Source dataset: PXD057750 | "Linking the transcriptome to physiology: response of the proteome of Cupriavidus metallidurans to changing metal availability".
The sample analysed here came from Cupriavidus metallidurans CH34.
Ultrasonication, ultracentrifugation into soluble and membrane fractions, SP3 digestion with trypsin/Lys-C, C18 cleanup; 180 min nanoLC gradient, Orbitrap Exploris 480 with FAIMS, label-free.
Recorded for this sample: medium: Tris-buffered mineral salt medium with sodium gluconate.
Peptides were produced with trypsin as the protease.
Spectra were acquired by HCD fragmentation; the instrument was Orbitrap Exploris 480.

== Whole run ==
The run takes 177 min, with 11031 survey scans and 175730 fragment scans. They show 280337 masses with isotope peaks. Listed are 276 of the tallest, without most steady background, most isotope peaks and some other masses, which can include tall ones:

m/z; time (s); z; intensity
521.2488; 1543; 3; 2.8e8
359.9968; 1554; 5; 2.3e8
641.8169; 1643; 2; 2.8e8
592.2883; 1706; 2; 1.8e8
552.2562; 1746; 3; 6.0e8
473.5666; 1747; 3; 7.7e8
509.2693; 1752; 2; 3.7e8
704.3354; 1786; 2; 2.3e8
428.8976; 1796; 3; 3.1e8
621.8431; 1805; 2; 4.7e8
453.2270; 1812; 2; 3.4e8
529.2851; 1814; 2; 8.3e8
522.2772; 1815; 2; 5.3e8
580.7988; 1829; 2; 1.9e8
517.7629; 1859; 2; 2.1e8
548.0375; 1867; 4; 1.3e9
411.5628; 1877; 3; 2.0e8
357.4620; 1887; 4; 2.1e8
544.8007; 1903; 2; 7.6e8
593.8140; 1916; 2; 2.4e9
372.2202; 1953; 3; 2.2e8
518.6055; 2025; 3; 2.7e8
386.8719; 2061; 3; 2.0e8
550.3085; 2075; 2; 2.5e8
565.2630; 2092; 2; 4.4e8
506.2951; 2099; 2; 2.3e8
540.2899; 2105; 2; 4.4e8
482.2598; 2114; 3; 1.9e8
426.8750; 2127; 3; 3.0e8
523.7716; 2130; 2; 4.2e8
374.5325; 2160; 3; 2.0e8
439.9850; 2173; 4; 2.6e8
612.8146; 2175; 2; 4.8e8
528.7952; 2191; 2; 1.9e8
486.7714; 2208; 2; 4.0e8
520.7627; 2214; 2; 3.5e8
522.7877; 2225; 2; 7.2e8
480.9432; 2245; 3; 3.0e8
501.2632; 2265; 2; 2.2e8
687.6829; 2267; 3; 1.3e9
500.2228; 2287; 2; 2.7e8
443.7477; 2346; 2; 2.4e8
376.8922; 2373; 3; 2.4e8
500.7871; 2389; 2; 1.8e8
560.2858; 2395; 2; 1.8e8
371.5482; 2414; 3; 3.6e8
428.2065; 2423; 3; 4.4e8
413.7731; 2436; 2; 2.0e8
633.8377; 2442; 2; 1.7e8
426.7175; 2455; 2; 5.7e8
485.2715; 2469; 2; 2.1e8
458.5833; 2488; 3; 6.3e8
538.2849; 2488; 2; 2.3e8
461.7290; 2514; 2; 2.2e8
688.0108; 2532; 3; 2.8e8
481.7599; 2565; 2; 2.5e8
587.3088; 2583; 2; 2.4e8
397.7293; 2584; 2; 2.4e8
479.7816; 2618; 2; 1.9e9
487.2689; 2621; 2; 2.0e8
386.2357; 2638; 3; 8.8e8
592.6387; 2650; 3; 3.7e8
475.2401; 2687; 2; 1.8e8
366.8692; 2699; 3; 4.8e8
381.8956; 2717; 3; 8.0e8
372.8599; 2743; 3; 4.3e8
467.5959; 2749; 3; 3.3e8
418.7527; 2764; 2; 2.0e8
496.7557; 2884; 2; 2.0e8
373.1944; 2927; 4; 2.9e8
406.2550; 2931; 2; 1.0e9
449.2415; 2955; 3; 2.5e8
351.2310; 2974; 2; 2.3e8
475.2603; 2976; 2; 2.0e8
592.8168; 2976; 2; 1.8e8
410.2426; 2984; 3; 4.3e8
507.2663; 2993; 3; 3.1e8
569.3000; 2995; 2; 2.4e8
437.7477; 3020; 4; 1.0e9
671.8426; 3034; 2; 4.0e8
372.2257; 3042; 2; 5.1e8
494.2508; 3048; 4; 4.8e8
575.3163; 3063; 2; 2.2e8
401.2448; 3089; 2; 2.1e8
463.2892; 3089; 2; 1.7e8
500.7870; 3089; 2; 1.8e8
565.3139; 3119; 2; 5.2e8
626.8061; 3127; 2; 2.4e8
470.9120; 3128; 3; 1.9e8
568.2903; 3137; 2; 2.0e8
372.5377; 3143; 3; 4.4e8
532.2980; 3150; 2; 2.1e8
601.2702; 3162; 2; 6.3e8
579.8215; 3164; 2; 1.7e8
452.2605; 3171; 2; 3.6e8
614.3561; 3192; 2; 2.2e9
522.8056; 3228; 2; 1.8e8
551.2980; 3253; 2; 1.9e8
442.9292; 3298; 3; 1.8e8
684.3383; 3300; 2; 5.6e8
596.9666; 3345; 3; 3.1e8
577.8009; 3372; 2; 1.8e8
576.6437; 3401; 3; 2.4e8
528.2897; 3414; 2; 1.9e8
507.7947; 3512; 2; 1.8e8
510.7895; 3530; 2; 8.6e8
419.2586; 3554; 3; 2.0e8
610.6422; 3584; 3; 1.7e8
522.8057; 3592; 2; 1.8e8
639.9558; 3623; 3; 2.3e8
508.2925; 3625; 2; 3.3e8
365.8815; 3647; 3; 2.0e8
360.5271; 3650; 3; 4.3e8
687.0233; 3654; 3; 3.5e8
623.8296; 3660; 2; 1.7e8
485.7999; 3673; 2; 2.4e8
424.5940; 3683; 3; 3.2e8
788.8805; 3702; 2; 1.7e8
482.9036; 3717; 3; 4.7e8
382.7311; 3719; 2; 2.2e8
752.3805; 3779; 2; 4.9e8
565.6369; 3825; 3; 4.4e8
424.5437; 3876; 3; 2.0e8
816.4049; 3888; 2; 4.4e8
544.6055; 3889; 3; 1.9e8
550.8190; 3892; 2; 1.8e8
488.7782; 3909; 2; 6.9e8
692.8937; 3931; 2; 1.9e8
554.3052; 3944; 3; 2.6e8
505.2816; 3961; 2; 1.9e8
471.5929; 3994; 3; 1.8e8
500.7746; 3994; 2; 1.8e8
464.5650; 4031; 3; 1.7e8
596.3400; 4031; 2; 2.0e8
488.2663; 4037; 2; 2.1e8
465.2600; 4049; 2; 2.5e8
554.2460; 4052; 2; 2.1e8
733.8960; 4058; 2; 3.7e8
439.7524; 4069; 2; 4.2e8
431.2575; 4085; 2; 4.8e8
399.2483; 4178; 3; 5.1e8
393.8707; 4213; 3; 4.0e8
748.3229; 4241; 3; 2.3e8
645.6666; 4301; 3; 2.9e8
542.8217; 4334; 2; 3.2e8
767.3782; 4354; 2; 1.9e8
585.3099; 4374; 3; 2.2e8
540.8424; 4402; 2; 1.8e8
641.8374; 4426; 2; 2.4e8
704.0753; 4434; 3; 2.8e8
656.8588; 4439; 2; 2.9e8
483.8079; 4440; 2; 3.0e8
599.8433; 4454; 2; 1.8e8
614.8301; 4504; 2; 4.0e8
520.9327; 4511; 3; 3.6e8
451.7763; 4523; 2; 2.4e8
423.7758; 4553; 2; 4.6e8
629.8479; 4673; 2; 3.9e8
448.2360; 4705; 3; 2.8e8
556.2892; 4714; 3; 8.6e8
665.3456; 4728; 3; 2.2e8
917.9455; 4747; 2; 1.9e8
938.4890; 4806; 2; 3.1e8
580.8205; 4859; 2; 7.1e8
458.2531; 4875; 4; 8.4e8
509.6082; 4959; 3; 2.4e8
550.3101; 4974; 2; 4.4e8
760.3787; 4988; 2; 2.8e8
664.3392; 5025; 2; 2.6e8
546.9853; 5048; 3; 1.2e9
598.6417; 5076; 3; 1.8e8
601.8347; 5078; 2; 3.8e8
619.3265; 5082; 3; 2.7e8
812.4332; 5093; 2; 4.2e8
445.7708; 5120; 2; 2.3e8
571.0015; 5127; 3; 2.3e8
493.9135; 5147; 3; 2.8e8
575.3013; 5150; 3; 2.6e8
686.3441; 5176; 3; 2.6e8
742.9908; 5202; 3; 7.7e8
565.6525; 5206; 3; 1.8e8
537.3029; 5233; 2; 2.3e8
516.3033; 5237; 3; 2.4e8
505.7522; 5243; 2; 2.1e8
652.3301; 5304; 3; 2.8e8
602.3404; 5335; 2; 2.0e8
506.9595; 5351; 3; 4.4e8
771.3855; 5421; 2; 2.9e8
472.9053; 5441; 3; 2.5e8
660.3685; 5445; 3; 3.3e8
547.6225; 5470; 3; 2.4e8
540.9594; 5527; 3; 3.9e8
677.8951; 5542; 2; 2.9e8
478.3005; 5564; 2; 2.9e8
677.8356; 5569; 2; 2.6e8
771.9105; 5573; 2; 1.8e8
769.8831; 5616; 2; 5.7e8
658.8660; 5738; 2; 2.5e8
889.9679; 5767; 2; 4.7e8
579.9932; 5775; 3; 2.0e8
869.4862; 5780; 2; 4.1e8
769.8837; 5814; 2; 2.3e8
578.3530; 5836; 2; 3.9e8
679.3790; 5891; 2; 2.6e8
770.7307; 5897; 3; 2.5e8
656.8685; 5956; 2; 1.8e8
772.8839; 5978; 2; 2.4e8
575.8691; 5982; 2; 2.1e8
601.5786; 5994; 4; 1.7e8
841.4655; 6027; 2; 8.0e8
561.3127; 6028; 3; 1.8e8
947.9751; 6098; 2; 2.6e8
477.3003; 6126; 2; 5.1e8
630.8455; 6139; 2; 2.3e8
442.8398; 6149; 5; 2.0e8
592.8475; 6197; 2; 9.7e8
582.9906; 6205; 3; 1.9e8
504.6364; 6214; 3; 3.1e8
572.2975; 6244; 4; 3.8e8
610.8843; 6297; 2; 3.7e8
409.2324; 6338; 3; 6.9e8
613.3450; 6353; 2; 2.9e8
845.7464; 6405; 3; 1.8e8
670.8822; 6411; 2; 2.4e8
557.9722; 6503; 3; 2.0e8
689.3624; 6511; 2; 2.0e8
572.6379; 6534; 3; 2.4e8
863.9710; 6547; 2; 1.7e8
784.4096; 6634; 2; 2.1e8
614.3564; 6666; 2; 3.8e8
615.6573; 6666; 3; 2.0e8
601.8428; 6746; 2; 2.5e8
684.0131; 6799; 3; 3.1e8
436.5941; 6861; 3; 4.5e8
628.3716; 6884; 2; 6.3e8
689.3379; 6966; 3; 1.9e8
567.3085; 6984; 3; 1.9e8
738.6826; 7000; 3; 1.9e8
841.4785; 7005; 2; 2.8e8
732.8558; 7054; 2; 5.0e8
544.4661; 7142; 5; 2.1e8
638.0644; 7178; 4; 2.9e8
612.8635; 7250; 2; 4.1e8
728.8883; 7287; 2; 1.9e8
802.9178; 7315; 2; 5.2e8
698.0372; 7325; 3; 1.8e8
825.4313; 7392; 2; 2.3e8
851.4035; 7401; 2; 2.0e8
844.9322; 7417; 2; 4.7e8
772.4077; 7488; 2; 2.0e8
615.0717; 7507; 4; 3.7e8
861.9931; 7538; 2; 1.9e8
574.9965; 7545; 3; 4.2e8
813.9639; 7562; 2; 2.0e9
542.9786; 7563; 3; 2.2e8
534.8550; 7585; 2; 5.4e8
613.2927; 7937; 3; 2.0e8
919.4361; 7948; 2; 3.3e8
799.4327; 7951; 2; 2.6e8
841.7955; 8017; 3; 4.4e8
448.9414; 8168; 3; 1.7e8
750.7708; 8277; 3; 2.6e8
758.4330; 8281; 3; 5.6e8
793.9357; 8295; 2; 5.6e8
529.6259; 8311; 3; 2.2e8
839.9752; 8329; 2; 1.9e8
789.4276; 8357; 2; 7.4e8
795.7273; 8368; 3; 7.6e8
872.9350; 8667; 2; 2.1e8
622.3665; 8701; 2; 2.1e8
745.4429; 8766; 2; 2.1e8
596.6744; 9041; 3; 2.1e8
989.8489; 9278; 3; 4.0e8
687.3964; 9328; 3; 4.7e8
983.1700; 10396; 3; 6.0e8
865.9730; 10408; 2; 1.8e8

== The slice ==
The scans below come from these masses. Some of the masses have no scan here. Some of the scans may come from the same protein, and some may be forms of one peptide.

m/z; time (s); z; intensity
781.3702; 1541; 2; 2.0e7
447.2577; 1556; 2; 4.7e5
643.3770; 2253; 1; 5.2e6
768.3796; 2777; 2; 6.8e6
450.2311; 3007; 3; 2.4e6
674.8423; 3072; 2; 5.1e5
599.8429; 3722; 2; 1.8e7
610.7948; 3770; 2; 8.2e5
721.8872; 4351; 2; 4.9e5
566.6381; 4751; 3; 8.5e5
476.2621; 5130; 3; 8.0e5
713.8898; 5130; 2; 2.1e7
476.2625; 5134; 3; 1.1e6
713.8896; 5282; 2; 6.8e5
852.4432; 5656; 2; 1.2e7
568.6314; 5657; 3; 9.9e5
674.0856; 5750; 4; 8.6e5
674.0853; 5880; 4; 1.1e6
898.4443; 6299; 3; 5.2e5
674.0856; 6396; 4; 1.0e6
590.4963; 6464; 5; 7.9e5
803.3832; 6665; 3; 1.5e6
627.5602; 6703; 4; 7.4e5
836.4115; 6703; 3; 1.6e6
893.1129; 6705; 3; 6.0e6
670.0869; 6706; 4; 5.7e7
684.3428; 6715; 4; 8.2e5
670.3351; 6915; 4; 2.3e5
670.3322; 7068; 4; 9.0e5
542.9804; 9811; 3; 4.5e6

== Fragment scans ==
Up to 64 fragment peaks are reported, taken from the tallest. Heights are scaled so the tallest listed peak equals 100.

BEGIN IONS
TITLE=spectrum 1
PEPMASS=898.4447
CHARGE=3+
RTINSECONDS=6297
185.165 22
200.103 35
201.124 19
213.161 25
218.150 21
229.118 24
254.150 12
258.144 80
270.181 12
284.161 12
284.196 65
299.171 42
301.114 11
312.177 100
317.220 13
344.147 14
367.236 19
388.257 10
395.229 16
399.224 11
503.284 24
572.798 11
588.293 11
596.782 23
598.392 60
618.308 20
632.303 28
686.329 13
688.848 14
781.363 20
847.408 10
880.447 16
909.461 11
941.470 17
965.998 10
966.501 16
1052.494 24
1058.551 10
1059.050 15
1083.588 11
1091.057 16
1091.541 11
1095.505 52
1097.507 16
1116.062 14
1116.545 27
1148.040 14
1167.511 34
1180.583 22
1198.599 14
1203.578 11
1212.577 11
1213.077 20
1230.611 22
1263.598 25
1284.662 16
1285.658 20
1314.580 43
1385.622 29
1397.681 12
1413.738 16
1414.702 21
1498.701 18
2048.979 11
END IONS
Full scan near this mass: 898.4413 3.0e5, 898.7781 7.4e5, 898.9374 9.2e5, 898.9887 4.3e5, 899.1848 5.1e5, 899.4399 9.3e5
Suggested sequence: AVVEDGQIVIRPMNYLAM(ox)SYDHR
Match probability: 0.40
Not ruled out: AVVEDGQIVIRPM(ox)NYLAMSYDHR (prob. 0.20); none of these (prob. 0.40)
Localization is not certain.
Fragment matches (top candidate):
m/z 270.181: b3
m/z 312.177: y2
m/z 399.224: b4
m/z 1180.583: y20-CH4SO++
m/z 1203.578: y20-H2O++
m/z 1212.577: y20++
m/z 1213.077: y20++ isotope

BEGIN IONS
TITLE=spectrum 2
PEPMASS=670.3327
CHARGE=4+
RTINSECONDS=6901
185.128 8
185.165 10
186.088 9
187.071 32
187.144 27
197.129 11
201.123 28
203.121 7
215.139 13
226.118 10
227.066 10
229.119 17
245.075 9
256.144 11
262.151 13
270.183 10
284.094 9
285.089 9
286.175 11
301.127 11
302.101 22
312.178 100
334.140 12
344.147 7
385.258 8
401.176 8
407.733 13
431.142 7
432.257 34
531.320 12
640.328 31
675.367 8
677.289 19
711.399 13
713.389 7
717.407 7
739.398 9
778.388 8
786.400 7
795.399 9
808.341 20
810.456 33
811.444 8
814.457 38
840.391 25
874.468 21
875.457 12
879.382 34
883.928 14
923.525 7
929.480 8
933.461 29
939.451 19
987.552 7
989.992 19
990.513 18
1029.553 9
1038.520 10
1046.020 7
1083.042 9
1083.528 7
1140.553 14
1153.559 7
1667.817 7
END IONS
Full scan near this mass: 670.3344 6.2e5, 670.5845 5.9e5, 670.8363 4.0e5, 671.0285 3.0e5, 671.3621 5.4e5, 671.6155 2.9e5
Suggested sequence: AVVEDGQ(deam)IVIRPMNYLAMSYDHR
Match probability: 0.40
Not ruled out: none of these (prob. 0.60)
Fragment matches:
m/z 270.183: b3
m/z 302.101: int. EDG
m/z 312.178: y2
m/z 344.147: int. VED
m/z 431.142: int. EDGQ(deam)
m/z 677.289: y5
m/z 795.399: b8-H2O
m/z 808.341: y6
m/z 879.382: y7
m/z 883.928: y14++
m/z 933.461: y15++
m/z 989.992: y16++
m/z 1046.020: y17-NH3++
m/z 1083.042: y18++
m/z 1140.553: y19++

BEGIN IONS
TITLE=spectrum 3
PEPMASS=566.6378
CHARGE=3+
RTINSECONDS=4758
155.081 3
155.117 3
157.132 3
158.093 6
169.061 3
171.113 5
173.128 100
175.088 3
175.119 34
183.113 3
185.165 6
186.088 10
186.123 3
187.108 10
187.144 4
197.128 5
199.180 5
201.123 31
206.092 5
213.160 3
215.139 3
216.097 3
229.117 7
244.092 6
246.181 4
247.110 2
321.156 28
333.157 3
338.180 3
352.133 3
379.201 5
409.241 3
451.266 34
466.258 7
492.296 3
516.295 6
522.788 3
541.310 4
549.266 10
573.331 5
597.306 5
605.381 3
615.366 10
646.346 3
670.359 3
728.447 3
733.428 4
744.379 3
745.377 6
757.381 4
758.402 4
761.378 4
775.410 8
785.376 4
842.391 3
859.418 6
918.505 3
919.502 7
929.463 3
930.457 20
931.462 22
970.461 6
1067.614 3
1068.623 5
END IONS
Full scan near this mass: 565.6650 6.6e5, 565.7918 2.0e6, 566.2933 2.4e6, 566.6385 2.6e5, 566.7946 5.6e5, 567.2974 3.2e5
Suggested sequence: DRAVVEDGQIVIRPM
Match probability: 0.90
Not ruled out: none in contention
Fragment matches:
m/z 247.110: y2
m/z 516.295: y4
m/z 541.310: b5
m/z 615.366: y5
m/z 670.359: b6
m/z 728.447: y6
m/z 757.381: a7
m/z 785.376: b7
m/z 842.391: b8
m/z 970.461: b9

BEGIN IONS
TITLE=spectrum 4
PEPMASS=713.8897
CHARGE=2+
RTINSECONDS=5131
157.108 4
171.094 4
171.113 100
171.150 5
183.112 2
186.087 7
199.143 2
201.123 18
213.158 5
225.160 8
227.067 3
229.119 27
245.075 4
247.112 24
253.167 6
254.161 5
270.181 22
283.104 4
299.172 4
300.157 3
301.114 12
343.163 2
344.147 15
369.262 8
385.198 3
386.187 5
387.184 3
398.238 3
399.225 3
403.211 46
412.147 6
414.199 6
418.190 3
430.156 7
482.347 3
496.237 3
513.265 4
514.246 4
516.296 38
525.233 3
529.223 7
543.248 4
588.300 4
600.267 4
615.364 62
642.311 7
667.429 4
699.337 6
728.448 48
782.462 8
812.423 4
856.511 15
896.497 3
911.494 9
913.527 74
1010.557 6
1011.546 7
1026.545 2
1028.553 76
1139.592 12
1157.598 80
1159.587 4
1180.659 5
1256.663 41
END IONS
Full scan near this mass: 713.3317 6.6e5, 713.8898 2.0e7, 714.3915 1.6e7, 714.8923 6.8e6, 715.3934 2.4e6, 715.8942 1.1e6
Relative to scan 3, the neutral mass is about 271.13 Da lighter. Shared peaks include scan 3's y2, y4, y5 and y6. Shifted by that mass: that scan's b5 to 270.181 (b3 here), b6 to 399.225 (b4 here), b7 to 514.246 (b5 here), b9 to 699.337 (b7 here).
Suggested sequence: AVVEDGQIVIRPM
Match probability: 0.99
Not ruled out: none in contention
Fragment matches:
m/z 171.113: b2
m/z 171.150: int. VV-CO
m/z 186.087: int. GQ
m/z 199.143: int. VV
m/z 201.123: int. VE-CO
m/z 213.158: int. IV
m/z 227.067: int. ED-H2O
m/z 229.119: int. VE
m/z 245.075: int. ED
m/z 247.112: y2
m/z 254.161: int. RP
m/z 270.181: b3
m/z 299.172: int. GQI
m/z 301.114: int. DGQ
m/z 344.147: int. VED
m/z 369.262: int. VIR
m/z 385.198: y3-H2O
m/z 386.187: y3-NH3
m/z 398.238: int. GQIV
m/z 399.225: b4
m/z 403.211: y3
m/z 414.199: int. DGQI
m/z 430.156: int. EDGQ
m/z 482.347: int. IVIR
m/z 496.237: b5-H2O
m/z 514.246: b5
m/z 516.296: y4
m/z 615.364: y5
m/z 699.337: b7
m/z 728.448: y6
m/z 812.423: b8
m/z 856.511: y7
m/z 896.497: y8-NH3
m/z 913.527: y8
m/z 1028.553: y9
m/z 1139.592: y10-H2O
m/z 1157.598: y10
m/z 1180.659: b11
m/z 1256.663: y11

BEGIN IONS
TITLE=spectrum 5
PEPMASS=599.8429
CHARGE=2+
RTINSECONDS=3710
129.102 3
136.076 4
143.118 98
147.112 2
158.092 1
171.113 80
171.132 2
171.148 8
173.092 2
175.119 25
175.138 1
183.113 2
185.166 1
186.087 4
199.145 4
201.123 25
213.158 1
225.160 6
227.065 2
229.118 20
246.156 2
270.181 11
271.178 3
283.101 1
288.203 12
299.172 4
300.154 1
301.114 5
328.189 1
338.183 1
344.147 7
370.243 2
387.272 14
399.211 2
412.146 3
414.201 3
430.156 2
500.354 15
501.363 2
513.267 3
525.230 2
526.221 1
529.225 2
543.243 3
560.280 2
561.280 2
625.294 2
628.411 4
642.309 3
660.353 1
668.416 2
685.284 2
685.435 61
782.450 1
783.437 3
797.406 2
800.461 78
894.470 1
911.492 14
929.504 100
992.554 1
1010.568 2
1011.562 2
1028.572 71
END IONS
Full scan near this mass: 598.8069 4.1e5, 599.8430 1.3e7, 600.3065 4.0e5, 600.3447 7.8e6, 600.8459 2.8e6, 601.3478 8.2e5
Compared with scan 4, this peptide measures about 228.09 Da lighter. Recurring here: scan 4's b2 and b3. Moved by the same mass: that scan's y3 to 175.119 (y1 here), y4 to 288.203 (y2 here), y5 to 387.272 (y3 here), y6 to 500.354 (y4 here), y7 to 628.411 (y5 here).
Suggested sequence: AVVEDGQIVIR
Match probability: 0.99
Not ruled out: none in contention
Fragment matches:
m/z 143.118: a2
m/z 158.092: y1-NH3
m/z 171.113: b2
m/z 171.148: int. VV-CO
m/z 175.119: y1
m/z 185.166: int. IV-CO
m/z 186.087: int. GQ
m/z 199.145: int. VV
m/z 201.123: int. VE-CO
m/z 213.158: int. IV
m/z 229.118: int. VE
m/z 270.181: b3
m/z 271.178: y2-NH3
m/z 288.203: y2
m/z 299.172: int. GQI
m/z 301.114: int. DGQ
m/z 328.189: int. VVE
m/z 344.147: int. VED
m/z 370.243: y3-NH3
m/z 387.272: y3
m/z 414.201: int. DGQI
m/z 430.156: int. EDGQ
m/z 500.354: y4
m/z 628.411: y5
m/z 685.435: y6
m/z 782.450: y7-H2O
m/z 783.437: y7-NH3
m/z 800.461: y7
m/z 929.504: y8
m/z 1010.568: y9-H2O
m/z 1028.572: y9

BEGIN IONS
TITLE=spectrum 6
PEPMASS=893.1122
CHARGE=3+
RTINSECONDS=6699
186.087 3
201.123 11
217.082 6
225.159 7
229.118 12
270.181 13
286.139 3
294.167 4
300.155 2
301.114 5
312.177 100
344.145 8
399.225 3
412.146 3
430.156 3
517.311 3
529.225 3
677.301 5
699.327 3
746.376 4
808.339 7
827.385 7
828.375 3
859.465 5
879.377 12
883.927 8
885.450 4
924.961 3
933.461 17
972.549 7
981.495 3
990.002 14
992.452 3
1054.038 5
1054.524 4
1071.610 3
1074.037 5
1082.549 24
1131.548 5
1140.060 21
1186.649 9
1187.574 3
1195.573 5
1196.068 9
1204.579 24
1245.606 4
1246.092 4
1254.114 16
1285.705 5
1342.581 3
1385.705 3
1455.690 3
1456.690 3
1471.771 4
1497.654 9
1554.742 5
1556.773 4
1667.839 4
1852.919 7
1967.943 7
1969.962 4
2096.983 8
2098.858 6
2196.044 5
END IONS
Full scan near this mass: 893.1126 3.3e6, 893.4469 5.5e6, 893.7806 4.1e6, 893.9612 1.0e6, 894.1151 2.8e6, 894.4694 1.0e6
Against scan 4, this peptide measures about 1250.55 Da heavier. Recurring here: that scan's b3, b4 and b7. Moved by the same mass: that scan's y2 to 1497.654 (y12 here).
Suggested sequence: AVVEDGQIVIRPMNYLAMSYDHR
Match probability: 0.99
Not ruled out: none in contention
Fragment matches:
m/z 186.087: int. GQ
m/z 201.123: int. VE-CO
m/z 229.118: int. VE
m/z 270.181: b3
m/z 294.167: y2-H2O
m/z 301.114: int. DGQ
m/z 312.177: y2
m/z 344.145: int. VED
m/z 399.225: b4
m/z 430.156: int. EDGQ
m/z 677.301: y5
m/z 699.327: b7
m/z 808.339: y6
m/z 827.385: y13++
m/z 879.377: y7
m/z 883.927: y14++
m/z 933.461: y15++
m/z 981.495: y16-NH3++
m/z 990.002: y16++
m/z 1054.038: y17++
m/z 1074.037: y18-NH3++
m/z 1082.549: y18++
m/z 1131.548: y19-NH3++
m/z 1140.060: y19++
m/z 1195.573: y20-H2O++
m/z 1196.068: y20-NH3++
m/z 1204.579: y20++
m/z 1245.606: y21-NH3++
m/z 1254.114: y21++
m/z 1497.654: y12

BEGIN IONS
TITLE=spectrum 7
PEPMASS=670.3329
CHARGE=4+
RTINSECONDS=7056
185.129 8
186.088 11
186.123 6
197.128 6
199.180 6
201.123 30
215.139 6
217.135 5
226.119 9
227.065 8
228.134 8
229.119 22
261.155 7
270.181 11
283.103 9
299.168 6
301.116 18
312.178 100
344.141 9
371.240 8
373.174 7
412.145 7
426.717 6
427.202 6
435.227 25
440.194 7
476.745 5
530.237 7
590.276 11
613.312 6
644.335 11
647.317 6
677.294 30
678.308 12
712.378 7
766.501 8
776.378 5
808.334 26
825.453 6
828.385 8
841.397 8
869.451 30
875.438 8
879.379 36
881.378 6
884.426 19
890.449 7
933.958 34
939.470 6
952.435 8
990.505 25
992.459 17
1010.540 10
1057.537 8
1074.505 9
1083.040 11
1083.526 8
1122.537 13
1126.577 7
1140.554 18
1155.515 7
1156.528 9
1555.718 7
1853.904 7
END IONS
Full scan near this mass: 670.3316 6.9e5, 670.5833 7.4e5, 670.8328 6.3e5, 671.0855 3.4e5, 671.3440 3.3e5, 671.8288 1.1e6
Compared with scan 6, the neutral mass is about 0.99 Da heavier. The peaks in common include scan 6's b3, y2, y5, y6 and y7. Shifted by that mass, divided by the ion's charge: scan 6's y14++ to 884.426, y15++ to 933.958, y16++ to 990.505, y18++ to 1083.040, y19++ to 1140.554.
Suggested sequence: AVVEDGQIVIRPMN(deam)YLAMSYDHR
Match probability: 0.90
Not ruled out: none in contention
Fragment matches:
m/z 185.129: int. LA
m/z 186.088: int. GQ
m/z 201.123: int. VE-CO
m/z 229.119: int. VE
m/z 270.181: b3
m/z 301.116: int. DGQ
m/z 312.178: y2
m/z 427.202: y3
m/z 440.194: y7++
m/z 590.276: y4
m/z 677.294: y5
m/z 808.334: y6
m/z 879.379: y7
m/z 884.426: y14++
m/z 933.958: y15++
m/z 990.505: y16++
m/z 992.459: y8
m/z 1074.505: y18-NH3++
m/z 1083.040: y18++
m/z 1126.577: b20++
m/z 1140.554: y19++
m/z 1155.515: y9
m/z 1156.528: y9 isotope

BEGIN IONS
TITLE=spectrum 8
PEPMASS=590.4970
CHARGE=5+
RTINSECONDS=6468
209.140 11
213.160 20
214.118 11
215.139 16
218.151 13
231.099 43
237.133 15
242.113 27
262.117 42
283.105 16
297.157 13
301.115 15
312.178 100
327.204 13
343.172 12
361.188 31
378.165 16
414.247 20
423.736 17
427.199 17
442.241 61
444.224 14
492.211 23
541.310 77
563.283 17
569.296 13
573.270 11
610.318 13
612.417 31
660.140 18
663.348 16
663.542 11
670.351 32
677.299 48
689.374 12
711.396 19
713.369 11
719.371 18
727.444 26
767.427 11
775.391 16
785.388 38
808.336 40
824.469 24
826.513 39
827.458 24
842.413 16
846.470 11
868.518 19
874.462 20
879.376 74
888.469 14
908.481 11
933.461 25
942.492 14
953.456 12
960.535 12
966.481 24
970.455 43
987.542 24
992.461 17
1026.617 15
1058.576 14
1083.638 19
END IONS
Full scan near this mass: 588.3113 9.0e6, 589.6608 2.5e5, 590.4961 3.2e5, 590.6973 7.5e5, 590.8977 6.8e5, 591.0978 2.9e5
Relative to scan 6, this peptide measures about 271.13 Da heavier. The peaks in common include that scan's y2, y5, y6, y7 and y15++. Moved by the same mass: scan 6's b3 to 541.310 (b5 here), b4 to 670.351 (b6 here), b7 to 970.455 (b9 here).
Suggested sequence: DRAVVEDGQIVIRPMNYLAMSYDHR
Match probability: 0.99
Not ruled out: none in contention
Fragment matches:
m/z 213.160: int. IV
m/z 301.115: int. DGQ
m/z 312.178: y2
m/z 343.172: b3
m/z 414.247: a4
m/z 442.241: b4
m/z 541.310: b5
m/z 670.351: b6
m/z 677.299: y5
m/z 808.336: y6
m/z 879.376: y7
m/z 888.469: b16-H2O++
m/z 933.461: y15++
m/z 970.455: b9
m/z 992.461: y8

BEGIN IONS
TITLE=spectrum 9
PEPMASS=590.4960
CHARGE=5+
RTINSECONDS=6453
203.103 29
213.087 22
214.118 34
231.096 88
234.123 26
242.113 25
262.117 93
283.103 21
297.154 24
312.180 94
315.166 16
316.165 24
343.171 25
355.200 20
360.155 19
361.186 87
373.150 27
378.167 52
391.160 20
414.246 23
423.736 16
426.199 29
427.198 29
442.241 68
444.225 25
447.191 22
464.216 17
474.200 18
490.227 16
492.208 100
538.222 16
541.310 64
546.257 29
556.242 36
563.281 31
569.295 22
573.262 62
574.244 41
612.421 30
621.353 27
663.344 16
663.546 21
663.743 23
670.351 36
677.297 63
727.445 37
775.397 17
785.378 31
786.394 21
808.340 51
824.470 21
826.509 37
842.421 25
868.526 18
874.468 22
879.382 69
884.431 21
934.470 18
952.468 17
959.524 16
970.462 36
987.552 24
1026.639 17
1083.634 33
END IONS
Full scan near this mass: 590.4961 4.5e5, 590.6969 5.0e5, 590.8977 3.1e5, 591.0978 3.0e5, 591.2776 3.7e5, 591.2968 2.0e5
The same precursor as scan 8 and at about the same time. Recurring here: scan 8's b4, b5, b6, b9, y2, y5, y6 and y7.
Suggested sequence: DRAVVEDGQIVIRPMNYLAMSYDHR
Match probability: 0.90
Not ruled out: none in contention
Fragment matches:
m/z 312.180: y2
m/z 343.171: b3
m/z 414.246: a4
m/z 427.198: y3
m/z 442.241: b4
m/z 541.310: b5
m/z 670.351: b6
m/z 677.297: y5
m/z 785.378: b7
m/z 808.340: y6
m/z 879.382: y7
m/z 970.462: b9

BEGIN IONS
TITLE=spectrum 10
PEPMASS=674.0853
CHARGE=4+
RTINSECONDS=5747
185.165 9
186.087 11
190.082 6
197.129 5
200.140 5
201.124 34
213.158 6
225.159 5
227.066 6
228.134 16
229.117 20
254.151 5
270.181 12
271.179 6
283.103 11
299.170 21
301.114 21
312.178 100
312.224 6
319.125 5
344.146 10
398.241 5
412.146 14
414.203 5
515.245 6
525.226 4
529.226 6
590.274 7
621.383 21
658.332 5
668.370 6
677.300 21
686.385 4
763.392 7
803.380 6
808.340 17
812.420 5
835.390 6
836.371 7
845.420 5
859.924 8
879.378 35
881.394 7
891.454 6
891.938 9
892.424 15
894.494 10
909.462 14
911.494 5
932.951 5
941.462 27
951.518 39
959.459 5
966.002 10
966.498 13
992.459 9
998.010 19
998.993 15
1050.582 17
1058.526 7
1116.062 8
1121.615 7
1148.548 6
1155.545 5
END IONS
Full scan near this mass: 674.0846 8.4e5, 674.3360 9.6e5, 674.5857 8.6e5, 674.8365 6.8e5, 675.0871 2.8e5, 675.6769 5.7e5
Compared with scan 6, the neutral mass is about 16.00 Da heavier. Shared peaks include scan 6's b3, y2, y5, y6 and y7. Moved by the same mass, divided by the ion's charge: scan 6's y13++ to 835.390, y14++ to 891.938, y15++ to 941.462, y16++ to 998.010.
Suggested sequence: AVVEDGQIVIRPM(ox)NYLAMSYDHR
Match probability: 0.99
Not ruled out: none in contention
Fragment matches:
m/z 270.181: b3
m/z 299.170: int. GQI
m/z 301.114: int. DGQ
m/z 312.178: y2
m/z 344.146: int. VED
m/z 398.241: int. GQIV
m/z 414.203: int. DGQI
m/z 515.245: int. RPM(ox)N
m/z 590.274: y4
m/z 677.300: y5
m/z 808.340: y6
m/z 812.420: b8
m/z 835.390: y13++
m/z 859.924: y14-CH4SO++
m/z 879.378: y7
m/z 891.938: y14++
m/z 909.462: y15-CH4SO++
m/z 911.494: b9
m/z 932.951: y15-NH3++
m/z 941.462: y15++
m/z 966.002: y16-CH4SO++
m/z 966.498: y16-CH4SO++ isotope
m/z 992.459: y8
m/z 998.010: y16++
m/z 1155.545: y9

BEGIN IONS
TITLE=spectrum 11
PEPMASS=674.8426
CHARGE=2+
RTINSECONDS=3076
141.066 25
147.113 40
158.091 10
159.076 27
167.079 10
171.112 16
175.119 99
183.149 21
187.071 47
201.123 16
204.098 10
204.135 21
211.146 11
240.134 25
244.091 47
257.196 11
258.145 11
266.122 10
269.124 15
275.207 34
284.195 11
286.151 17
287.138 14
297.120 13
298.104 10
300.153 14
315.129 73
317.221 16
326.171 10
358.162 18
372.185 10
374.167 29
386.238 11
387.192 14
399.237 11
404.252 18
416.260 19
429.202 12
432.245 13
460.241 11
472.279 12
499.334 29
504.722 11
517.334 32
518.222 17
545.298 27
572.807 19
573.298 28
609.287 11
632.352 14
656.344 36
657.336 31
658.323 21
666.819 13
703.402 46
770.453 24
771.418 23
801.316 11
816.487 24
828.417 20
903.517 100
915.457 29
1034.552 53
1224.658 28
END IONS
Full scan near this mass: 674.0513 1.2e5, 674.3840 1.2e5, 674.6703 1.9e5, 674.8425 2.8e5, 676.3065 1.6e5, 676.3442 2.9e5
Suggested sequence: ADQMSLADIEKK
Match probability: 0.99
Not ruled out: none in contention
Fragment matches:
m/z 147.113: y1
m/z 159.076: a2
m/z 187.071: b2
m/z 257.196: y2-H2O
m/z 275.207: y2
m/z 287.138: a3
m/z 297.120: b3-H2O
m/z 298.104: b3-NH3
m/z 300.153: int. LAD
m/z 315.129: b3
m/z 358.162: int. DIE
m/z 386.238: y3-H2O
m/z 404.252: y3
m/z 517.334: y4
m/z 572.807: y10-H2O++
m/z 573.298: y10-NH3++
m/z 632.352: y5
m/z 703.402: y6
m/z 816.487: y7
m/z 903.517: y8
m/z 1034.552: y9

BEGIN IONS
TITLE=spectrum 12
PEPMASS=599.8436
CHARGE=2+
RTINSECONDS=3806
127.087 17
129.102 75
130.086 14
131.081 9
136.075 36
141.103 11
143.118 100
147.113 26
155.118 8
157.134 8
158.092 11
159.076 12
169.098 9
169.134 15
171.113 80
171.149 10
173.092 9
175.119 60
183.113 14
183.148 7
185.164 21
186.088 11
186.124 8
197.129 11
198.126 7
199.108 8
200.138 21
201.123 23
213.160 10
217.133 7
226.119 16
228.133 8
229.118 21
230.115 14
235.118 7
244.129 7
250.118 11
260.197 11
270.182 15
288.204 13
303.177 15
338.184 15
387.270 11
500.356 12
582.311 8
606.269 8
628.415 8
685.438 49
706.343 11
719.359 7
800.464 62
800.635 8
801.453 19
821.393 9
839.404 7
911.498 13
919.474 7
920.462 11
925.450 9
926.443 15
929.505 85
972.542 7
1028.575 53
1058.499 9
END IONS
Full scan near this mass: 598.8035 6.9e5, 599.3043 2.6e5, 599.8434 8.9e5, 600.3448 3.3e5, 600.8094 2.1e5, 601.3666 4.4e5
The same precursor as scan 5, but 2 min later. The peaks in common include scan 5's y2, y3, y4, y5, y6, y7, y8 and y9.
Suggested sequence: AVVEDGQIVIR
Match probability: 0.99
Not ruled out: none in contention
Fragment matches:
m/z 143.118: a2
m/z 158.092: y1-NH3
m/z 171.113: b2
m/z 175.119: y1
m/z 185.164: int. IV-CO
m/z 186.088: int. GQ
m/z 201.123: int. VE-CO
m/z 213.160: int. IV
m/z 229.118: int. VE
m/z 270.182: b3
m/z 288.204: y2
m/z 387.270: y3
m/z 500.356: y4
m/z 628.415: y5
m/z 685.438: y6
m/z 800.464: y7
m/z 929.505: y8
m/z 1028.575: y9

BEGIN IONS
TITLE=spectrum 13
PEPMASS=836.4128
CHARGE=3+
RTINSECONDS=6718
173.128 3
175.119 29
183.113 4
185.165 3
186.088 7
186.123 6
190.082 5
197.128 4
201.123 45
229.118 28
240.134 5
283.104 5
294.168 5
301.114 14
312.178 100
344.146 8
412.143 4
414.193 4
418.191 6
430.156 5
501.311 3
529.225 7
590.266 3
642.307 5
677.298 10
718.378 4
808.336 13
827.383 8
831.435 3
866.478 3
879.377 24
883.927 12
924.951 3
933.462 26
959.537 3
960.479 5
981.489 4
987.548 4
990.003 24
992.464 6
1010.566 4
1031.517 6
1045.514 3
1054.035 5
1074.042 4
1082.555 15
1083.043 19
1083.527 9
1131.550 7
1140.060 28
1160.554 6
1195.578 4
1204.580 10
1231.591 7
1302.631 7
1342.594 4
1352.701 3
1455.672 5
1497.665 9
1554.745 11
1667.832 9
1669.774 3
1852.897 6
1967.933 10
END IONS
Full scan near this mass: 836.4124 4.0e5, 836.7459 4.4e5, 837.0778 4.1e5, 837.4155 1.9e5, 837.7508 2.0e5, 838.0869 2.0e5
Relative to scan 6, this peptide measures about 170.10 Da lighter. Recurring here: scan 6's y13++, y14++, y15++, y16++, y17++, y18++, y19++ and y20++. Moved by the same mass: that scan's b7 to 529.225 (b5 here).
Suggested sequence: VEDGQIVIRPMNYLAMSYDHR
Match probability: 0.99
Not ruled out: none in contention
Fragment matches:
m/z 175.119: y1
m/z 186.088: int. GQ
m/z 201.123: a2
m/z 229.118: b2
m/z 294.168: y2-H2O
m/z 301.114: int. DGQ
m/z 312.178: y2
m/z 344.146: b3
m/z 430.156: int. EDGQ
m/z 529.225: b5
m/z 590.266: y4
m/z 642.307: b6
m/z 677.298: y5
m/z 808.336: y6
m/z 827.383: y13++
m/z 879.377: y7
m/z 883.927: y14++
m/z 924.951: y15-NH3++
m/z 933.462: y15++
m/z 981.489: y16-NH3++
m/z 990.003: y16++
m/z 992.464: y8
m/z 1010.566: b9
m/z 1045.514: y17-NH3++
m/z 1054.035: y17++
m/z 1074.042: y18-NH3++
m/z 1082.555: y18++
m/z 1131.550: y19-NH3++
m/z 1140.060: y19++
m/z 1195.578: y20-H2O++
m/z 1204.580: y20++
m/z 1352.701: b12
m/z 1497.665: y12

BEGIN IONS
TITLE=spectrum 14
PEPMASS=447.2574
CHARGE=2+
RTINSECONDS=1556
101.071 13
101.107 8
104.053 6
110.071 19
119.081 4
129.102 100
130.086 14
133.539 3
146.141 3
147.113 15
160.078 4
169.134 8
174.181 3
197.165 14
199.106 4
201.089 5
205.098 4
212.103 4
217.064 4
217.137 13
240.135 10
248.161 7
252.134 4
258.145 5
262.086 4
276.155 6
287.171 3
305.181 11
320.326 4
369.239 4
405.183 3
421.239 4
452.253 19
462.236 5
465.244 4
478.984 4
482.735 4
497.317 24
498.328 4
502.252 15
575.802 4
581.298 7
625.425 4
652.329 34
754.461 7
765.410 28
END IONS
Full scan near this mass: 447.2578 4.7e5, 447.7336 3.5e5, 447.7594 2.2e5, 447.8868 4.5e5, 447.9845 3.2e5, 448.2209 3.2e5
Suggested sequence: KIAEFGTK
Match probability: 0.99
Not ruled out: none in contention
Fragment matches:
m/z 101.107: a1
m/z 129.102: y1-H2O
m/z 130.086: y1-NH3
m/z 147.113: y1
m/z 248.161: y2
m/z 287.171: y3-H2O
m/z 305.181: y3
m/z 452.253: y4
m/z 581.298: y5
m/z 652.329: y6
m/z 765.410: y7

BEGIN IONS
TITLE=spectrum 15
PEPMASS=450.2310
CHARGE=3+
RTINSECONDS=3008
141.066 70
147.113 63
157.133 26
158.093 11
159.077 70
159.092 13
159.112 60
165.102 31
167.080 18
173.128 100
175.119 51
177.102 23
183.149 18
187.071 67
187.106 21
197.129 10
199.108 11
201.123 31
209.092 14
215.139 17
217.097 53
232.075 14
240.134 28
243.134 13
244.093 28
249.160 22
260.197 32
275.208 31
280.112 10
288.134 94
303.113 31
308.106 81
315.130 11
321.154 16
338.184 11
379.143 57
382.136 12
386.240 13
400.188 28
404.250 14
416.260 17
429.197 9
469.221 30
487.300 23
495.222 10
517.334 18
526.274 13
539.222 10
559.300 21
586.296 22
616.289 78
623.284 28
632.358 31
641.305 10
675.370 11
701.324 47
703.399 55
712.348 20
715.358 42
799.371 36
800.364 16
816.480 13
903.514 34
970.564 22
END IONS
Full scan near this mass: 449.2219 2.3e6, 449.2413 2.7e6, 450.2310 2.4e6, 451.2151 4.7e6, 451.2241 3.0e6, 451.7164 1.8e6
Same neutral mass as scan 11, at another charge. Recurring here: that scan's y1, y2, y3, y4, y5, y6, y7 and y8.
Suggested sequence: ADQMSLADIEKK
Match probability: 0.99
Not ruled out: none in contention
Fragment matches:
m/z 147.113: y1
m/z 159.077: a2
m/z 187.071: b2
m/z 275.208: y2
m/z 315.130: b3
m/z 386.240: y3-H2O
m/z 404.250: y3
m/z 429.197: int. ADIE
m/z 517.334: y4
m/z 632.358: y5
m/z 703.399: y6
m/z 816.480: y7
m/z 903.514: y8

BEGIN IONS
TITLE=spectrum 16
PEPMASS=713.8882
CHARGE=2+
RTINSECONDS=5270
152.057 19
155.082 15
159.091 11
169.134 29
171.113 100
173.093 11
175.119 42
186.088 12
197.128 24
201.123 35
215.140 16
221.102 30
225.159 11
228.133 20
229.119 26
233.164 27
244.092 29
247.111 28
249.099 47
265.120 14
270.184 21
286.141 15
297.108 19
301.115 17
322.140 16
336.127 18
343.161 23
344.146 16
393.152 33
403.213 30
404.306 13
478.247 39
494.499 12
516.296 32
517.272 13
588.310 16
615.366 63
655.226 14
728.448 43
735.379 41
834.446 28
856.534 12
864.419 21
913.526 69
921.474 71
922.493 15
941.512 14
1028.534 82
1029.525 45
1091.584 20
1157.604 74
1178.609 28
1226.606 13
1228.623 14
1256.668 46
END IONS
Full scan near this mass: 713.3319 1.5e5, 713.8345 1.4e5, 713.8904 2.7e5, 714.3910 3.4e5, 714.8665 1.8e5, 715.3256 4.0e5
Same precursor as scan 4, but 2 min later. Shared peaks include that scan's y2, y3, y4, y5, y6, y8, y10 and y11.
Suggested sequence: AVVEDGQIVIRPM
Match probability: 0.99
Not ruled out: none in contention
Fragment matches:
m/z 171.113: b2
m/z 247.111: y2
m/z 270.184: b3
m/z 301.115: int. DGQ
m/z 344.146: int. VED
m/z 403.213: y3
m/z 516.296: y4
m/z 615.366: y5
m/z 728.448: y6
m/z 913.526: y8
m/z 1157.604: y10
m/z 1256.668: y11

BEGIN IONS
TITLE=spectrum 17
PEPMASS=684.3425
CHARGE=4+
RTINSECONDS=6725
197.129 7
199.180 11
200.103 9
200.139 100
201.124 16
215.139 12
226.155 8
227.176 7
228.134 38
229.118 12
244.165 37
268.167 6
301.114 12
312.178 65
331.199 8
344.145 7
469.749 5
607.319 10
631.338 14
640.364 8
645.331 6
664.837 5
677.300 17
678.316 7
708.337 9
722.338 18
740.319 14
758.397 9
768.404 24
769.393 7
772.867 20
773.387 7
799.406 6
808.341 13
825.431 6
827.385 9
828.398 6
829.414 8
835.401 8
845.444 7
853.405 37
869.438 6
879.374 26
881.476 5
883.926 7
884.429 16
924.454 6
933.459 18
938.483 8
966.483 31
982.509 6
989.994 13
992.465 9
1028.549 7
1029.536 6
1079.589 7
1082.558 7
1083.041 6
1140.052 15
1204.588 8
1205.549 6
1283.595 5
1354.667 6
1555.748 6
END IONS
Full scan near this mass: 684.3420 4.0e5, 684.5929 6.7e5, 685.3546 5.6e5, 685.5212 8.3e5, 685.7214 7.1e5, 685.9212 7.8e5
Against scan 6, this peptide measures about 57.03 Da heavier. Recurring here: that scan's y7, y13++, y14++, y15++, y16++, y18++, y19++ and y20++.
Suggested sequence: (cam)-AVVEDGQIVIRPMNYLAMSYDHR
Match probability: 0.55
Not ruled out: none of these (prob. 0.45)
Fragment matches:
m/z 200.139: a2
m/z 201.124: int. VE-CO
m/z 228.134: b2
m/z 229.118: int. VE
m/z 301.114: int. DGQ
m/z 312.178: y2
m/z 344.145: int. VED
m/z 677.300: y5
m/z 740.319: y12-H2O++
m/z 808.341: y6
m/z 827.385: y13++
m/z 869.438: b8
m/z 879.374: y7
m/z 883.926: y14++
m/z 924.454: y15-H2O++
m/z 933.459: y15++
m/z 989.994: y16++
m/z 992.465: y8
m/z 1029.536: b18++
m/z 1082.558: y18++
m/z 1140.052: y19++
m/z 1204.588: y20++

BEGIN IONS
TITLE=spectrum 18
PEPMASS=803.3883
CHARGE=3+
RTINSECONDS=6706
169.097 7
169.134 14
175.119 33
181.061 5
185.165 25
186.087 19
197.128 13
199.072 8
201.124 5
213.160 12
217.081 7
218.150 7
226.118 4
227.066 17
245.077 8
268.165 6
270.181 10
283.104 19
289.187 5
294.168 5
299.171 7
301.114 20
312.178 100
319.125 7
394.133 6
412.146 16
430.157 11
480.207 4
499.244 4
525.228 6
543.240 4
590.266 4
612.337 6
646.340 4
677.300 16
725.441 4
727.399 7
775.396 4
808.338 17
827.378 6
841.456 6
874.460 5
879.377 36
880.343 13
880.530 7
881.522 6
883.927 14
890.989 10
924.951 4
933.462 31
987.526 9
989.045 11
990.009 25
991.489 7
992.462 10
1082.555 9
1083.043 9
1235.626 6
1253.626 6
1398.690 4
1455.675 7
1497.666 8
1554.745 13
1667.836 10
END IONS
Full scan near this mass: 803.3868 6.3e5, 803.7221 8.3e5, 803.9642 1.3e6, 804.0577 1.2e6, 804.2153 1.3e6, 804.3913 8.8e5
Relative to scan 13, the neutral mass is about 99.07 Da lighter. The peaks in common include that scan's y6, y7, y8, y12, y13++, y14++, y15++ and y16++. Moved by the same mass: that scan's b3 to 245.077 (b2 here), b5 to 430.157 (b4 here), b6 to 543.240 (b5 here), b12 to 1253.626 (b11 here).
Suggested sequence: EDGQIVIRPMNYLAMSYDHR
Match probability: 0.99
Not ruled out: none in contention
Fragment matches:
m/z 175.119: y1
m/z 185.165: int. IV-CO
m/z 186.087: int. GQ
m/z 213.160: int. IV
m/z 217.081: a2
m/z 227.066: b2-H2O
m/z 245.077: b2
m/z 294.168: y2-H2O
m/z 299.171: int. GQI
m/z 301.114: int. DGQ
m/z 312.178: y2
m/z 412.146: b4-H2O
m/z 430.157: b4
m/z 499.244: int. RPMN
m/z 525.228: b5-H2O
m/z 543.240: b5
m/z 590.266: y4
m/z 677.300: y5
m/z 808.338: y6
m/z 827.378: y13++
m/z 879.377: y7
m/z 883.927: y14++
m/z 924.951: y15-NH3++
m/z 933.462: y15++
m/z 990.009: y16++
m/z 991.489: b17++
m/z 992.462: y8
m/z 1235.626: b11-H2O
m/z 1253.626: b11
m/z 1398.690: b12-H2O
m/z 1497.666: y12

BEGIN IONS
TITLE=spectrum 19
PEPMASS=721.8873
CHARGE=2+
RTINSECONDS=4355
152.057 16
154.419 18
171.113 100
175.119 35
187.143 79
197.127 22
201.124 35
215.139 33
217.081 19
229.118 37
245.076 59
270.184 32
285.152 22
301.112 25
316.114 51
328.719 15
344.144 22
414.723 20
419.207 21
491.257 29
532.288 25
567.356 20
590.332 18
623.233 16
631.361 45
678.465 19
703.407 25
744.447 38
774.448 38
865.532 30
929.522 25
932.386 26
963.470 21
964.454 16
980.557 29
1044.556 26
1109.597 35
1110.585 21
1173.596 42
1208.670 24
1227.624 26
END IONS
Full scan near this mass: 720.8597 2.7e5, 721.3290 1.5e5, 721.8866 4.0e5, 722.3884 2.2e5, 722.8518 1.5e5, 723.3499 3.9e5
Against scan 4, this peptide measures about 16.00 Da heavier. The peaks in common include scan 4's b2 and b3. Moved by the same mass: scan 4's y3 to 419.207, y4 to 532.288, y5 to 631.361, y6 to 744.447, y8 to 929.522.
Suggested sequence: AVVEDGQIVIRPM(ox)
Match probability: 0.75
Not ruled out: AVVEDGQIVIRP(ox)M (prob. 0.20)
Localization is not certain.
Fragment matches (top candidate):
m/z 171.113: b2
m/z 270.184: b3
m/z 301.112: int. DGQ
m/z 344.144: int. VED
m/z 419.207: y3
m/z 532.288: y4
m/z 631.361: y5
m/z 744.447: y6
m/z 865.532: y8-CH4SO
m/z 929.522: y8
m/z 980.557: y9-CH4SO
m/z 1044.556: y9
m/z 1109.597: y10-CH4SO
m/z 1173.596: y10
m/z 1208.670: y11-CH4SO

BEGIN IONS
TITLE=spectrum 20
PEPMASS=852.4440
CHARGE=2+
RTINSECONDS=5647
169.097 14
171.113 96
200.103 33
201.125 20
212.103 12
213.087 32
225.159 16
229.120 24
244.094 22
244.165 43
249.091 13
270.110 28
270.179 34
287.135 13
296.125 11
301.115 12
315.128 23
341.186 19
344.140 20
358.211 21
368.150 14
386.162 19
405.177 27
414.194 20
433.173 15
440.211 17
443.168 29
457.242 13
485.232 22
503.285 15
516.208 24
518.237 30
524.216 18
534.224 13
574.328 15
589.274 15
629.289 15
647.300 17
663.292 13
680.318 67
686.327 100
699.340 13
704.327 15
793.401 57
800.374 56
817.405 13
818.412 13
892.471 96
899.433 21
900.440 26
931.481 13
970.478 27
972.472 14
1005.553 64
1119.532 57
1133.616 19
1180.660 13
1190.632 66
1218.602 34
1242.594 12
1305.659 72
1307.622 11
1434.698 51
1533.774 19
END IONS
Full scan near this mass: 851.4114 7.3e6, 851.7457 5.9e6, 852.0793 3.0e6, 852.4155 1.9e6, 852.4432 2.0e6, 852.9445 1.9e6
Against scan 4, the neutral mass is about 277.11 Da heavier. The peaks in common include scan 4's b2, b3 and b11. Shifted by that mass: that scan's y2 to 524.216 (y4 here), y3 to 680.318 (y5 here), y4 to 793.401 (y6 here), y5 to 892.471 (y7 here), y6 to 1005.553 (y8 here).
Suggested sequence: AVVEDGQIVIRPMNY
Match probability: 0.99
Not ruled out: none in contention
Fragment matches:
m/z 171.113: b2
m/z 201.125: int. VE-CO
m/z 229.120: int. VE
m/z 270.179: b3
m/z 296.125: y2
m/z 301.115: int. DGQ
m/z 503.285: y8++
m/z 524.216: y4
m/z 663.292: y5-NH3
m/z 680.318: y5
m/z 793.401: y6
m/z 892.471: y7
m/z 1005.553: y8
m/z 1133.616: y9
m/z 1180.660: b11
m/z 1190.632: y10
m/z 1305.659: y11
m/z 1434.698: y12
m/z 1533.774: y13

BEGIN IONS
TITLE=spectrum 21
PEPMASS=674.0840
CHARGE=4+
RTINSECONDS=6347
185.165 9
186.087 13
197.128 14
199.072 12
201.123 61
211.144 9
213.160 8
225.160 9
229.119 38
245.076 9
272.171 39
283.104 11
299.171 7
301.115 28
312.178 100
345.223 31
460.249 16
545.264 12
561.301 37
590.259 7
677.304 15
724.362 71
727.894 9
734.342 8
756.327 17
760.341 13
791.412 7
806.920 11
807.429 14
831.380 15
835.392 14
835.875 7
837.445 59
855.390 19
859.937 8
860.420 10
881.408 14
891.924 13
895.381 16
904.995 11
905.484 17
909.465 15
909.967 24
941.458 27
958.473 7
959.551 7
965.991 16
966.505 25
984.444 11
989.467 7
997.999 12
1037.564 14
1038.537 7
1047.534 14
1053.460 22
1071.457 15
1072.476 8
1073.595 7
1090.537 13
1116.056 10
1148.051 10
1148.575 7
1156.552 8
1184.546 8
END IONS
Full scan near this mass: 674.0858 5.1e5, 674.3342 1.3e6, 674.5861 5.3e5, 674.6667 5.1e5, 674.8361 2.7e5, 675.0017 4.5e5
Same precursor as scan 10, but 10 min later. A modification may sit on another residue here, which would move the fragments between the two sites. Shared peaks include that scan's y2, y4, y5, y13++, y14++, y15++ and y16++.
Suggested sequence: AVVEDGQIVIRPMNYLAM(ox)SYDHR
Match probability: 0.85
Not ruled out: none of these (prob. 0.15)
Fragment matches:
m/z 299.171: int. GQI
m/z 301.115: int. DGQ
m/z 312.178: y2
m/z 590.259: y4
m/z 677.304: y5
m/z 760.341: y6-CH4SO
m/z 831.380: y7-CH4SO
m/z 835.392: y13++
m/z 891.924: y14++
m/z 895.381: y7
m/z 909.465: y15-CH4SO++
m/z 909.967: y15-CH4SO++ isotope
m/z 941.458: y15++
m/z 997.999: y16++
m/z 1090.537: y18++
m/z 1116.056: y19-CH4SO++
m/z 1148.051: y19++

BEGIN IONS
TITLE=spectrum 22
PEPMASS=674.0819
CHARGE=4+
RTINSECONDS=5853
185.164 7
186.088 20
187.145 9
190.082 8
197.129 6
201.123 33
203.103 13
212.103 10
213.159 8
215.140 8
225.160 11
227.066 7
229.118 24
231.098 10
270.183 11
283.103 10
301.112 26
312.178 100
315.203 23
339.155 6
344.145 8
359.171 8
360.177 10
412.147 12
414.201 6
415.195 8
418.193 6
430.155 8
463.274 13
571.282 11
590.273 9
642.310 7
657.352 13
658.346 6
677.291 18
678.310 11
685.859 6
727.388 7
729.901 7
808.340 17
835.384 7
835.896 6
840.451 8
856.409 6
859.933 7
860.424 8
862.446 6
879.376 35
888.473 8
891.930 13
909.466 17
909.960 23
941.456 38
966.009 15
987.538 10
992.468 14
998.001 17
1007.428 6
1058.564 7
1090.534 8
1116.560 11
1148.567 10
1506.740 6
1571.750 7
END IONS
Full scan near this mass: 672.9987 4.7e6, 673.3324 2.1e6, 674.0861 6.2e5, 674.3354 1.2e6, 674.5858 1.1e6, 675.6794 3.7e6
Same precursor as scan 21, but 8 min earlier. A modification may sit on another residue here, which would move the fragments between the two sites. Recurring here: that scan's y2, y4, y5, y13++, y14++, y15++, y16++ and y18++.
Suggested sequence: AVVEDGQIVIRPM(ox)NYLAMSYDHR
Match probability: 0.99
Not ruled out: none in contention
Fragment matches:
m/z 270.183: b3
m/z 301.112: int. DGQ
m/z 312.178: y2
m/z 339.155: y5++
m/z 344.145: int. VED
m/z 414.201: int. DGQI
m/z 430.155: int. EDGQ
m/z 571.282: b6
m/z 590.273: y4
m/z 677.291: y5
m/z 808.340: y6
m/z 835.384: y13++
m/z 879.376: y7
m/z 891.930: y14++
m/z 909.466: y15-CH4SO++
m/z 909.960: y15-CH4SO++ isotope
m/z 941.456: y15++
m/z 992.468: y8
m/z 998.001: y16++
m/z 1090.534: y18++

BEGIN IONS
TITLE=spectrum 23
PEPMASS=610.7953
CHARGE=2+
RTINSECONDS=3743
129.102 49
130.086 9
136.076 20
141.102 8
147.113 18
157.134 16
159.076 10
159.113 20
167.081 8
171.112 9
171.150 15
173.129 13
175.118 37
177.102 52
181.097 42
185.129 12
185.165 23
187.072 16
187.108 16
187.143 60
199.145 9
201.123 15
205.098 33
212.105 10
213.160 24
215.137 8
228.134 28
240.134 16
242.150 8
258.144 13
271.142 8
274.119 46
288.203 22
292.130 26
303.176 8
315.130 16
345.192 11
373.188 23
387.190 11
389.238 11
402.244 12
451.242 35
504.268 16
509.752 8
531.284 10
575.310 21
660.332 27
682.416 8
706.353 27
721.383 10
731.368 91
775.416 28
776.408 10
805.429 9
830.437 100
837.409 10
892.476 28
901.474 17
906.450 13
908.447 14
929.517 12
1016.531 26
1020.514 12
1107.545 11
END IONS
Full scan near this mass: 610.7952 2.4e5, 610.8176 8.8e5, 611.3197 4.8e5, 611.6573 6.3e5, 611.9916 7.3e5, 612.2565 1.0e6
Compared with scan 11, the neutral mass is about 128.09 Da lighter. Recurring here: that scan's b2, b3 and y1. Moved by the same mass: that scan's y4 to 389.238 (y3 here), y5 to 504.268 (y4 here), y6 to 575.310 (y5 here), y8 to 775.416 (y7 here), y9 to 906.450 (y8 here).
Suggested sequence: ADQMSLADIEK
Match probability: 0.90
Not ruled out: none in contention
Fragment matches:
m/z 129.102: y1-H2O
m/z 130.086: y1-NH3
m/z 147.113: y1
m/z 159.076: a2
m/z 187.072: b2
m/z 258.144: y2-H2O
m/z 315.130: b3
m/z 389.238: y3
m/z 504.268: y4
m/z 575.310: y5
m/z 775.416: y7
m/z 906.450: y8

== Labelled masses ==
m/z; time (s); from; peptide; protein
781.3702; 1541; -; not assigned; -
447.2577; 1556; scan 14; KIAEFGTK; sucB
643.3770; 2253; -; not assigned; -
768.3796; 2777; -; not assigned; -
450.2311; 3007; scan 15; ADQMSLADIEKK; sucB
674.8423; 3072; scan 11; ADQMSLADIEKK; sucB
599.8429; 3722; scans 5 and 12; AVVEDGQIVIR; sucB
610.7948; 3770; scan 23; ADQMSLADIEK; sucB
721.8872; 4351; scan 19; AVVEDGQIVIRPM(ox) (site uncertain); sucB
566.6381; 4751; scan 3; DRAVVEDGQIVIRPM; sucB
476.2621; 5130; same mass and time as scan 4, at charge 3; AVVEDGQIVIRPM; sucB
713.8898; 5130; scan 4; AVVEDGQIVIRPM; sucB
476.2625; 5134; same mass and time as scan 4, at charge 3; AVVEDGQIVIRPM; sucB
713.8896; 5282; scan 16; AVVEDGQIVIRPM; sucB
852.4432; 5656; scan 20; AVVEDGQIVIRPMNY; sucB
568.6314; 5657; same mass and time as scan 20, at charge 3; AVVEDGQIVIRPMNY; sucB
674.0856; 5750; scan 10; AVVEDGQIVIRPM(ox)NYLAMSYDHR; sucB
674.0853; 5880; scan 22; AVVEDGQIVIRPM(ox)NYLAMSYDHR; sucB
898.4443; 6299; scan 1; AVVEDGQIVIRPMNYLAM(ox)SYDHR (only a guess); sucB, if the peptide is right
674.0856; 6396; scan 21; AVVEDGQIVIRPMNYLAM(ox)SYDHR; sucB
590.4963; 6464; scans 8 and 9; DRAVVEDGQIVIRPMNYLAMSYDHR; sucB
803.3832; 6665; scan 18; EDGQIVIRPMNYLAMSYDHR; sucB
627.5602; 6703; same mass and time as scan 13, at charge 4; VEDGQIVIRPMNYLAMSYDHR; sucB
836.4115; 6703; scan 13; VEDGQIVIRPMNYLAMSYDHR; sucB
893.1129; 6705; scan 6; AVVEDGQIVIRPMNYLAMSYDHR; sucB
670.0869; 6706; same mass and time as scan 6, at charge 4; AVVEDGQIVIRPMNYLAMSYDHR; sucB
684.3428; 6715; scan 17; (cam)-AVVEDGQIVIRPMNYLAMSYDHR (uncertain); sucB, if the peptide is right
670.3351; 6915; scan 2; AVVEDGQ(deam)IVIRPMNYLAMSYDHR (only a guess); sucB, if the peptide is right
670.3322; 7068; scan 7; AVVEDGQIVIRPMN(deam)YLAMSYDHR; sucB
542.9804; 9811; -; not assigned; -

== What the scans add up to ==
- Scans 3, 4, 5, 6, 7, 8, 9, 10, 11, 12, 13, 14, 15, 16, 18, 19, 20, 21, 22 and 23: 11 peptides of Dihydrolipoyllysine-residue succinyltransferase component of 2-oxoglutarate dehydrogenase complex (sucB, Q1LLP8). These scans cover residues 301-319 and 367-391 of its 419 residues. Scans 1, 2 and 17 may belong here too.